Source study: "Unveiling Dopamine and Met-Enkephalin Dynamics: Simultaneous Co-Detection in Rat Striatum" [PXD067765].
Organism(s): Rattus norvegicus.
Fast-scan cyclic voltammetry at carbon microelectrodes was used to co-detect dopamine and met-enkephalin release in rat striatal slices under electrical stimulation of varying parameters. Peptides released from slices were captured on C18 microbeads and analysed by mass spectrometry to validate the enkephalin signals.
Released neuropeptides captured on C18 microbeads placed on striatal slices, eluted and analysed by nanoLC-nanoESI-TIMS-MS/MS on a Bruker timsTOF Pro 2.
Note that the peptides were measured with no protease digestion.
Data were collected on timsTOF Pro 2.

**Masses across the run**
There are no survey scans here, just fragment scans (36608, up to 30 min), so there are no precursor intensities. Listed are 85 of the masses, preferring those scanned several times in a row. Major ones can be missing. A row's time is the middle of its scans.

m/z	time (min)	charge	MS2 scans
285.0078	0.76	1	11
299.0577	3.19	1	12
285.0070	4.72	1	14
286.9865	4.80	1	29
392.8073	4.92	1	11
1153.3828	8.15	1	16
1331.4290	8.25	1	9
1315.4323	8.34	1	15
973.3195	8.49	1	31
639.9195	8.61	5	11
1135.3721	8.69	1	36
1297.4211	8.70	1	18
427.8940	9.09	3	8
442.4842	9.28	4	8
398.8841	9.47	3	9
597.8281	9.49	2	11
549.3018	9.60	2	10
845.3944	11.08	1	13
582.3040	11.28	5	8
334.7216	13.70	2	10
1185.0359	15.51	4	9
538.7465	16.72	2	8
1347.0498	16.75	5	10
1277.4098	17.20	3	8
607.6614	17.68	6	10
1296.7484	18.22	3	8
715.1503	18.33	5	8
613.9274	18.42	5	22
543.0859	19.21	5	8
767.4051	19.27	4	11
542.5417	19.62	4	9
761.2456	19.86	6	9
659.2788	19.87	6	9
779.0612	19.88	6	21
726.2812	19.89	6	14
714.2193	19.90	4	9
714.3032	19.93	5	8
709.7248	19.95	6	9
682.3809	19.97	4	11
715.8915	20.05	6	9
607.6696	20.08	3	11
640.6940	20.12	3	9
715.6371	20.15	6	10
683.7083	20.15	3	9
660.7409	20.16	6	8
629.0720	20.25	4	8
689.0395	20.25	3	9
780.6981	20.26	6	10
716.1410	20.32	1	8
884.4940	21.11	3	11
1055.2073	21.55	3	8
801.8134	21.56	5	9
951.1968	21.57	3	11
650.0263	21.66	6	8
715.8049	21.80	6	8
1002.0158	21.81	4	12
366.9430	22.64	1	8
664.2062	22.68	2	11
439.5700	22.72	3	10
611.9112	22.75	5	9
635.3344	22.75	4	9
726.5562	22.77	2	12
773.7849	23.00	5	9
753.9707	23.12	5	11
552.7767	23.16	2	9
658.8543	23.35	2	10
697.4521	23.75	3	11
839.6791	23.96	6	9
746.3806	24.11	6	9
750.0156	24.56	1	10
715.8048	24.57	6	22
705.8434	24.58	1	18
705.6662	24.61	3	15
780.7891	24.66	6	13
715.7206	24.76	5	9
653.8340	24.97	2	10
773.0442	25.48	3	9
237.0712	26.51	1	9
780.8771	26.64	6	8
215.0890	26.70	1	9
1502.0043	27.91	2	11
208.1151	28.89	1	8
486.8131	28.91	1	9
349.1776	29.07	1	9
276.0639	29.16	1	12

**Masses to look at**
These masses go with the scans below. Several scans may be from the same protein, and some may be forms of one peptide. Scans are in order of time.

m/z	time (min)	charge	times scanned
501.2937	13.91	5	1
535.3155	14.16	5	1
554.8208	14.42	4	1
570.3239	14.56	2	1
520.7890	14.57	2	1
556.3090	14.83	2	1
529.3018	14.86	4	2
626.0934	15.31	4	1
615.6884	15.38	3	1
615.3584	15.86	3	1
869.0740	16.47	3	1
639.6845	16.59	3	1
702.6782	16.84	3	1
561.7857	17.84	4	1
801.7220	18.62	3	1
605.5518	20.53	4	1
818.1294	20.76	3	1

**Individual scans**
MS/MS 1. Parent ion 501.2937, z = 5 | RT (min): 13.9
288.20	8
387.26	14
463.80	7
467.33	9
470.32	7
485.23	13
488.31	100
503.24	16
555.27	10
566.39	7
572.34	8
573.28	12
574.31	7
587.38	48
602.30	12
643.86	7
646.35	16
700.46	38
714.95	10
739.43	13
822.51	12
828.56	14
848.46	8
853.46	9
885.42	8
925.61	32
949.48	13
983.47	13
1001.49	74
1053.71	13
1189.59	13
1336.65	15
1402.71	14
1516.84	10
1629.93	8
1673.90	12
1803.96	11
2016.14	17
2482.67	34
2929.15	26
Assignment: SAKSEVKESKDFIKPKLVTVIR
Estimated confidence: 0.99
Also possible: none
Assigned peaks: 288.20 (y2), 387.26 (y3), 488.31 (y4), 587.38 (y5), 700.46 (y6), 828.56 (y7), 925.61 (y8), 1053.71 (y9), 714.95 (y12²⁺), 822.51 (y14²⁺), 739.43 (y19³⁺), 503.24 (b5), 602.30 (b6), 1189.59 (b11), 1336.65 (b12), 485.23 (b5-H2O), 574.31 (a6), 467.33 (int. IKPK)

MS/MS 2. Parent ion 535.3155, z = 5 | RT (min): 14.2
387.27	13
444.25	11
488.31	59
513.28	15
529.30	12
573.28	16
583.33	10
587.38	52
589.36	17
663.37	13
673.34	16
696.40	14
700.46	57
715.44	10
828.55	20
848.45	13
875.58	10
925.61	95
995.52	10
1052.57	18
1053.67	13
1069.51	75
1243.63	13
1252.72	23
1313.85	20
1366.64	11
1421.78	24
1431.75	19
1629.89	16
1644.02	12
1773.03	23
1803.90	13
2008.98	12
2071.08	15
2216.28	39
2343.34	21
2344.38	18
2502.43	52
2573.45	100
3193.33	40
Relative to scan 1, this peptide measures about 170.11 Da heavier. Recurring here: that scan's y3, y4, y5, y6, y7 and y8. Shifted by that mass: scan 1's b5 to 673.34 (b7 here).
Assignment: VASAKSEVKESKDFIKPKLVTVIR
Estimated confidence: 0.99
Also possible: none
Assigned peaks: 387.27 (y3), 488.31 (y4), 587.38 (y5), 700.46 (y6), 828.55 (y7), 925.61 (y8), 1053.67 (y9), 1313.85 (y11), 1644.02 (y14), 1773.03 (y15), 2216.28 (y19), 2344.38 (y20), 2502.43 (y22), 2573.45 (y23), 673.34 (b7), 583.33 (b16³⁺)

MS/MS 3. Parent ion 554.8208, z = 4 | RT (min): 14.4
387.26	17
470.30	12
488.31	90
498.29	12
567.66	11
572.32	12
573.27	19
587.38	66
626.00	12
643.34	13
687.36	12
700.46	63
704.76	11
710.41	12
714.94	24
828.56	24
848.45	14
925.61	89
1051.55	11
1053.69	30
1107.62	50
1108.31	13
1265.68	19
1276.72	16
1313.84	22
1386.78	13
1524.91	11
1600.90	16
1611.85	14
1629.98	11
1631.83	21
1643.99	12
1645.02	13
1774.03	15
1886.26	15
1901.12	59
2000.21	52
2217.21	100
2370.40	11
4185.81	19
Relative to scan 1, this peptide measures about 286.18 Da lighter. Shared peaks include that scan's y3, y4, y5, y6, y7, y8, y9 and y12²⁺.
Assignment: SEVKESKDFIKPKLVTVIR
Estimated confidence: 0.99
Also possible: none
Assigned peaks: 387.26 (y3), 488.31 (y4), 587.38 (y5), 700.46 (y6), 828.56 (y7), 925.61 (y8), 1053.69 (y9), 1313.84 (y11), 714.94 (y12²⁺), 1643.99 (y14), 1901.12 (y16), 2000.21 (y17), 710.41 (y18³⁺), 573.27 (b5), 470.30 (y4-H2O), 1611.85 (b14-H2O), 1645.02 (y14 isotope)

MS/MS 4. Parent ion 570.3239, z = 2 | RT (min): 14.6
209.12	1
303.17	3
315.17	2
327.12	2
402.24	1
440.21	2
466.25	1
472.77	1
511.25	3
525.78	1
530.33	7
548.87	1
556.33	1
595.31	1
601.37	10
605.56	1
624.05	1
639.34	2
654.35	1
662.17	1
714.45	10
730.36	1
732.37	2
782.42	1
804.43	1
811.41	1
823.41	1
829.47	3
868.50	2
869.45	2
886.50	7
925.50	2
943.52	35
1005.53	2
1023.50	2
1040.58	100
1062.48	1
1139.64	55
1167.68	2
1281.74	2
Assignment: VPGGDLAKVQR
Estimated confidence: 0.99
Also possible: none
Assigned peaks: 303.17 (y2), 402.24 (y3), 530.33 (y4), 601.37 (y5), 714.45 (y6), 829.47 (y7), 886.50 (y8), 943.52 (y9), 1040.58 (y10), 868.50 (y8-H2O), 869.45 (y8-NH3), 925.50 (y9-H2O), 1023.50 (y10-NH3), 1139.64 (precursor), 327.12 (int. PGGD), 440.21 (int. PGGDL)

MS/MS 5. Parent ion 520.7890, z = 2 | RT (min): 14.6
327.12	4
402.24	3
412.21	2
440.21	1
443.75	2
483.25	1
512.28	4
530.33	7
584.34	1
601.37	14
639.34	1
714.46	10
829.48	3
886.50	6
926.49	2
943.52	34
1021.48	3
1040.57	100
Against scan 4, this peptide measures about 99.07 Da lighter. Recurring here: that scan's y3, y4, y5, y6, y7, y8 and y9.
Assignment: PGGDLAKVQR
Estimated confidence: 0.99
Also possible: none
Assigned peaks: 402.24 (y3), 530.33 (y4), 601.37 (y5), 714.46 (y6), 829.48 (y7), 886.50 (y8), 443.75 (y8²⁺), 943.52 (y9), 327.12 (b4), 440.21 (b5), 639.34 (b7), 584.34 (y5-NH3), 926.49 (y9-NH3), 412.21 (a5), 512.28 (precursor-NH3²⁺), 1040.57 (precursor)

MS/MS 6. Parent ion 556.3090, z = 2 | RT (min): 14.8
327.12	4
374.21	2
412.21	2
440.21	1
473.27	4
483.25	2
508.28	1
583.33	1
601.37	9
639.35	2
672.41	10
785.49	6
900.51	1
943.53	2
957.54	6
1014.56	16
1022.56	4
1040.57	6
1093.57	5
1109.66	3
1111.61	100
Compared with scan 5, this peptide measures about 71.04 Da heavier. Shared peaks include scan 5's b4, b5 and b7. Shifted by that mass: that scan's y3 to 473.27 (y4 here), y4 to 601.37 (y5 here), y5 to 672.41 (y6 here), y6 to 785.49 (y7 here), y7 to 900.51 (y8 here).
Assignment: PGGDLAKVQRA
Estimated confidence: 0.99
Also possible: none
Assigned peaks: 374.21 (y3), 473.27 (y4), 601.37 (y5), 672.41 (y6), 785.49 (y7), 900.51 (y8), 957.54 (y9), 1014.56 (y10), 327.12 (b4), 440.21 (b5), 639.35 (b7), 1022.56 (b10), 412.21 (a5), 1111.61 (precursor)

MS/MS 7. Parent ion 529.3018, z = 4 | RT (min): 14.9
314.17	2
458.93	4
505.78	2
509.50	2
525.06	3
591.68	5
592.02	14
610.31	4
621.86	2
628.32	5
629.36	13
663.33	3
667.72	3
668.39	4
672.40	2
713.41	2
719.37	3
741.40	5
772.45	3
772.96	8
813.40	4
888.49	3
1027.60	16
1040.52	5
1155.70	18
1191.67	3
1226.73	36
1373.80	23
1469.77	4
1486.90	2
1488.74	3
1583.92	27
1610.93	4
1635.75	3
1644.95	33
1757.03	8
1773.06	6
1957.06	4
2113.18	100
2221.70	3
Assignment: [Acetyl]-ADIKTGIFAKNVQKRLNR
Estimated confidence: 0.99
Also possible: none
Assigned peaks: 1027.60 (y8), 1155.70 (y9), 1226.73 (y10), 1373.80 (y11), 1486.90 (y12), 772.45 (y13²⁺), 1644.95 (y14), 1773.06 (y15), 591.68 (y15³⁺), 667.72 (y17³⁺), 628.32 (b6), 741.40 (b7), 888.49 (b8), 505.78 (y8-NH3²⁺), 610.31 (b6-H2O), 314.17 (a3), 713.41 (a7)

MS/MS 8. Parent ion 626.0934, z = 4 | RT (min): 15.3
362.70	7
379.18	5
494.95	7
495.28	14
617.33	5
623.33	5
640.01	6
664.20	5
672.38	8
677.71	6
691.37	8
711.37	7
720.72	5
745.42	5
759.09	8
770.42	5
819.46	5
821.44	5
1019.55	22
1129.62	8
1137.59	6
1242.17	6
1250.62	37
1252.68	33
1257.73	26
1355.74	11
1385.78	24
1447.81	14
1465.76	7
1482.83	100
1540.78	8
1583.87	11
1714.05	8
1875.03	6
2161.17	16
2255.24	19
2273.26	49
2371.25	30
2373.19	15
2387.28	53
Assignment: LDLERPPPTPQSEEIRAVGRLK
Estimated confidence: 0.90
Also possible: none
Assigned peaks: 1257.73 (y11), 1385.78 (y12), 1482.83 (y13), 494.95 (y13³⁺), 1583.87 (y14), 1875.03 (y17), 677.71 (y18³⁺), 720.72 (y19³⁺), 2273.26 (y20), 362.70 (b6²⁺), 821.44 (b7), 1019.55 (b9), 2255.24 (y20-H2O), 2371.25 (y21-NH3)

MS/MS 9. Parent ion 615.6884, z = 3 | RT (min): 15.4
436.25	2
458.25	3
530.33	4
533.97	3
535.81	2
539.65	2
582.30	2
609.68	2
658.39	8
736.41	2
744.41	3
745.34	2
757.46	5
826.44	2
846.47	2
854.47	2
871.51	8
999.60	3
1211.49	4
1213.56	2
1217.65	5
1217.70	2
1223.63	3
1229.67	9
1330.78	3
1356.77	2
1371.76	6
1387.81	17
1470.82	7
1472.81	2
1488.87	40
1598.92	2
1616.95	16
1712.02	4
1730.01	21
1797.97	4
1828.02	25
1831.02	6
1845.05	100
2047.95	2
Assignment: DIKTGIFAKNVQKRLN
Estimated confidence: 0.99
Also possible: none
Assigned peaks: 530.33 (y4), 658.39 (y5), 757.46 (y6), 871.51 (y7), 436.25 (y7²⁺), 999.60 (y8), 535.81 (y9²⁺), 1217.70 (y10), 1330.78 (y11), 1387.81 (y12), 1488.87 (y13), 1616.95 (y14), 539.65 (y14³⁺), 1730.01 (y15), 458.25 (b4), 846.47 (b8), 854.47 (y7-NH3), 1470.82 (y13-H2O), 736.41 (y13-NH3²⁺), 1598.92 (y14-H2O), 1712.02 (y15-H2O), 609.68 (precursor-H2O³⁺), 1845.05 (precursor)

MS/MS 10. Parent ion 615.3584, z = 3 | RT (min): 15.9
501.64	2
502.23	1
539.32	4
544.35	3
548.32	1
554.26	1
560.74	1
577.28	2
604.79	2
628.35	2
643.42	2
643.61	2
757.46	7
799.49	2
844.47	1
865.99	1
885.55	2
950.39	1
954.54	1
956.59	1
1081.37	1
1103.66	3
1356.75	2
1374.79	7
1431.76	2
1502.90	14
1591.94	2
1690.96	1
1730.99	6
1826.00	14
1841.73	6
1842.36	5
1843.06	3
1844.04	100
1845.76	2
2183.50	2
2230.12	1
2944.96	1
Against scan 7, this peptide measures about 270.12 Da lighter. Shifted by that mass, divided by the ion's charge: that scan's y8 to 757.46 (y6 here), y10 to 956.59 (y8 here), y11 to 1103.66 (y9 here), y15³⁺ to 501.64 (y13³⁺ here).
Assignment: [Acetyl]-ADIKTGIFAKNVQKRL
Estimated confidence: 0.99
Also possible: none
Assigned peaks: 544.35 (y4), 643.42 (y5), 757.46 (y6), 885.55 (y7), 956.59 (y8), 1103.66 (y9), 1374.79 (y12), 1502.90 (y13), 501.64 (y13³⁺), 539.32 (y14³⁺), 1730.99 (y15), 865.99 (y15²⁺), 1356.75 (y12-H2O), 799.49 (y14-H2O²⁺), 554.26 (b5-NH3), 1844.04 (precursor)

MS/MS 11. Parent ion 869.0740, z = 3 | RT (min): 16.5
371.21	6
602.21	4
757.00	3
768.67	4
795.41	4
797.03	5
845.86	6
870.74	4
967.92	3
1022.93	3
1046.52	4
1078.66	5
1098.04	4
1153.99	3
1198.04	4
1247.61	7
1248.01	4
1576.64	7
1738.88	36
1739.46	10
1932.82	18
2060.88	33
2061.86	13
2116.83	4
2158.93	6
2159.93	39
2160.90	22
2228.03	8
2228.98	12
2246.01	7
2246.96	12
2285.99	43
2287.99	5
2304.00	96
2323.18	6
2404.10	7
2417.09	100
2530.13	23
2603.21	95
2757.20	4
Assignment: none found

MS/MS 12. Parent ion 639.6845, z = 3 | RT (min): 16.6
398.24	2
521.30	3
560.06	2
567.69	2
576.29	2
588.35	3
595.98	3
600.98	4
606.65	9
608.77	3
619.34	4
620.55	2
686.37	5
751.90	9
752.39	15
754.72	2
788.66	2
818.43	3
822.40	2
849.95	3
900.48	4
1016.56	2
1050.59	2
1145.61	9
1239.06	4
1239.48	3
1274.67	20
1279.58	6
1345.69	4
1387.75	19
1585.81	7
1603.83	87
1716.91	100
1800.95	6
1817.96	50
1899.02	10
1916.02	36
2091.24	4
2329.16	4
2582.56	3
Assignment: VTLTDLQEAEKTIGRSR
Estimated confidence: 0.99
Also possible: none
Assigned peaks: 588.35 (y5), 1274.67 (y11), 1387.75 (y12), 751.90 (y13²⁺), 1603.83 (y14), 1716.91 (y15), 1817.96 (y16), 606.65 (y16³⁺), 1585.81 (y14-H2O), 849.95 (y15-H2O²⁺), 1800.95 (y16-NH3), 752.39 (y13²⁺ isotope)

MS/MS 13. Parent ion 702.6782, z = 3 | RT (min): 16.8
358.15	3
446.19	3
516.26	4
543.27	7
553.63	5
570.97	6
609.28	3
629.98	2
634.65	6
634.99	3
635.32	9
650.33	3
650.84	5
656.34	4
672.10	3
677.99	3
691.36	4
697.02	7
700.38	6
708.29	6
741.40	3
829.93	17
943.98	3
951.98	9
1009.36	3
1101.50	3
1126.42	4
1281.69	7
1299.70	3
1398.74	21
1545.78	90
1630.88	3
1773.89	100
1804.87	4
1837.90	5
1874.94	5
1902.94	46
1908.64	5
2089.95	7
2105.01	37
Assignment: VEESKDAGIRTLVM[Oxidation]LDEQG
Estimated confidence: 0.90
Also possible: none
Assigned peaks: 708.29 (y6), 358.15 (b3), 543.27 (b10²⁺), 1299.70 (b12), 650.33 (b12²⁺), 1398.74 (b13), 1545.78 (b14), 829.93 (b15²⁺), 1773.89 (b16), 1902.94 (b17), 951.98 (b17²⁺), 1281.69 (b12-H2O), 691.36 (b13-NH3²⁺), 1874.94 (a17), 697.02 (precursor-NH3³⁺)

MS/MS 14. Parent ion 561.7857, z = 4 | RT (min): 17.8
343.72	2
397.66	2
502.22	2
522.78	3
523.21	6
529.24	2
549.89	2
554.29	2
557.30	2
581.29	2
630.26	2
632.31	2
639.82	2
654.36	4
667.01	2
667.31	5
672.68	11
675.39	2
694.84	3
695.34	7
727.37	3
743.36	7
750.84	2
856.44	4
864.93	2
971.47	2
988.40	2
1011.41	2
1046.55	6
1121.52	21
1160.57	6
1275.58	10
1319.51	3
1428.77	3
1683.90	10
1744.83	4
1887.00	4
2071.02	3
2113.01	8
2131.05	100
Assignment: IDETRQILDTEDELRELR
Estimated confidence: 0.90
Also possible: none
Assigned peaks: 343.72 (y5²⁺), 1160.57 (y9), 1275.58 (y10), 694.84 (y11²⁺), 1887.00 (y15), 672.68 (y16³⁺), 2131.05 (y17), 743.36 (b6), 856.44 (b7), 2113.01 (y17-H2O), 557.30 (precursor-H2O⁴⁺), 502.22 (int. DETR)

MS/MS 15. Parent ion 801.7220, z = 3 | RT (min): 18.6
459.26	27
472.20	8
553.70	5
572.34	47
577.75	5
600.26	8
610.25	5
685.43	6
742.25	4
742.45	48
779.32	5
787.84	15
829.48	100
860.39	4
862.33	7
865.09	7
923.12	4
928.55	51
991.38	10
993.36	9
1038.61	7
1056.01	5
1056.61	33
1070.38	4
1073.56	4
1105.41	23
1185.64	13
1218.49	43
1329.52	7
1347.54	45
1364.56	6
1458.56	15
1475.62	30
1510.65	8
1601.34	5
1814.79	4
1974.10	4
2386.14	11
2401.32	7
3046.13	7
Assignment: ARENEM[Oxidation]DENLEQVSGIIGNLR
Estimated confidence: 0.99
Also possible: none
Assigned peaks: 459.26 (y4), 572.34 (y5), 685.43 (y6), 742.45 (y7), 829.48 (y8), 928.55 (y9), 1056.61 (y10), 1185.64 (y11), 600.26 (b5), 862.33 (b7), 991.38 (b8), 1105.41 (b9), 1218.49 (b10), 1347.54 (b11), 1475.62 (b12), 787.84 (b13²⁺), 1038.61 (y10-H2O), 1329.52 (b11-H2O), 1458.56 (b12-NH3), 1510.65 (b13-CH4SO), 779.32 (b13-NH3²⁺), 1814.79 (b16-NH3), 472.20 (int. DENL)

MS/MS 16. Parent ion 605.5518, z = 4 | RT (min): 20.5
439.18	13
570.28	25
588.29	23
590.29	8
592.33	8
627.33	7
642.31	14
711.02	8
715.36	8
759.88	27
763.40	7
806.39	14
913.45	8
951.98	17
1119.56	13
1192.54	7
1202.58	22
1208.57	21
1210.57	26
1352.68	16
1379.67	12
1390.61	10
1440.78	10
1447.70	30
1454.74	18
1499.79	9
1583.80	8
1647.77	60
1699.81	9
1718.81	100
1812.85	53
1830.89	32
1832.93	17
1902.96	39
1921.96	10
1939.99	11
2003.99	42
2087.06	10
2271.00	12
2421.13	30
Assignment: LSNTTAIAEAWARLDHKFDLM[Oxidation]
Estimated confidence: 0.85
Also possible: none
Assigned peaks: 806.39 (y6), 1447.70 (y11), 759.88 (y12²⁺), 1647.77 (y13), 1718.81 (y14), 1902.96 (y16), 951.98 (y16²⁺), 2003.99 (y17), 588.29 (b6), 715.36 (y11-H2O²⁺), 1454.74 (y12-CH4SO), 1583.80 (y13-CH4SO), 1939.99 (y17-CH4SO), 2087.06 (y18-H2O), 570.28 (b6-H2O)

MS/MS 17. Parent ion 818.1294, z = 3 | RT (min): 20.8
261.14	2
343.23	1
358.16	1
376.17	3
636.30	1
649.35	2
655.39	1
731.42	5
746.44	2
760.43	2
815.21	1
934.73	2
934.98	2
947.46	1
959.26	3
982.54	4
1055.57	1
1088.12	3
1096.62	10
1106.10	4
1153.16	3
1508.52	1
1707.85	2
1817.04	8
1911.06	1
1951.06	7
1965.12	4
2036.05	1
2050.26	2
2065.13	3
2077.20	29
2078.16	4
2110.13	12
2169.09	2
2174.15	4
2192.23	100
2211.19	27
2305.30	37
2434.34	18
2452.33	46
Assignment: LKTPPRVLTLSERPLDFLDLE
Estimated confidence: 0.90
Also possible: none
Assigned peaks: 261.14 (y2), 376.17 (y3), 2110.13 (y18), 1055.57 (y18²⁺), 2211.19 (y19), 1106.10 (y19²⁺), 343.23 (b3), 746.44 (b13²⁺), 1817.04 (b16), 982.54 (b17²⁺), 2077.20 (b18), 2192.23 (b19), 1096.62 (b19²⁺), 2305.30 (b20), 1153.16 (b20²⁺), 358.16 (y3-H2O), 2452.33 (precursor)

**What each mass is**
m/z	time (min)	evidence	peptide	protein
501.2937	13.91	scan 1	SAKSEVKESKDFIKPKLVTVIR	Dclk2
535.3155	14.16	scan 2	VASAKSEVKESKDFIKPKLVTVIR	Dclk2
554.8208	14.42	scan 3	SEVKESKDFIKPKLVTVIR	Dclk2
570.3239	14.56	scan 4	VPGGDLAKVQR	Tuba1b (or a close relative)
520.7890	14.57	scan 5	PGGDLAKVQR	Tuba1b (or a close relative)
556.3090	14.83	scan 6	PGGDLAKVQRA	Tuba1b (or a close relative)
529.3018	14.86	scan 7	[Acetyl]-ADIKTGIFAKNVQKRLNR	Amph
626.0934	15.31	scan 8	LDLERPPPTPQSEEIRAVGRLK	Mff
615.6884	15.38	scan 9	DIKTGIFAKNVQKRLN	Amph
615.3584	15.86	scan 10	[Acetyl]-ADIKTGIFAKNVQKRL	Amph
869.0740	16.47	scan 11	unassigned	-
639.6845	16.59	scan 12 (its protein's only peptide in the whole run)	VTLTDLQEAEKTIGRSR	Ppp1r12a (rests on one peptide)
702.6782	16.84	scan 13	VEESKDAGIRTLVM[Oxidation]LDEQG	Snap25
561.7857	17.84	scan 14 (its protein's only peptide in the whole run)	IDETRQILDTEDELRELR	Pde1b (rests on one peptide)
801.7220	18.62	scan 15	ARENEM[Oxidation]DENLEQVSGIIGNLR	Snap25
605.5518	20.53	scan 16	LSNTTAIAEAWARLDHKFDLM[Oxidation]	Tuba1b (or a close relative)
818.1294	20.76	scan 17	LKTPPRVLTLSERPLDFLDLE	Mff

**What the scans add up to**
- Scans 1, 2 and 3: 3 peptides of Serine/threonine-protein kinase DCLK2 (Dclk2, Q5MPA9). These scans cover residues 179-202 of its 767 residues.
- Scans 4, 5, 6 and 16: 4 peptides of Tubulin alpha-1B chain (Tuba1b, Q6P9V9). These scans cover residues 363-374 and 378-398 of its 451 residues. Each could also come from a close relative.
- Scans 7, 9 and 10: 3 peptides of Amphiphysin (Amph, O08838). These scans cover residues 2-19 of its 683 residues.
- Scans 8 and 17: 2 peptides of Mitochondrial fission factor (Mff, Q4KM98). These scans cover residues 87-125 of its 218 residues.
- Scans 13 and 15: 2 peptides of Synaptosomal-associated protein 25 (Snap25, P60881). These scans cover residues 36-54 and 141-161 of its 206 residues.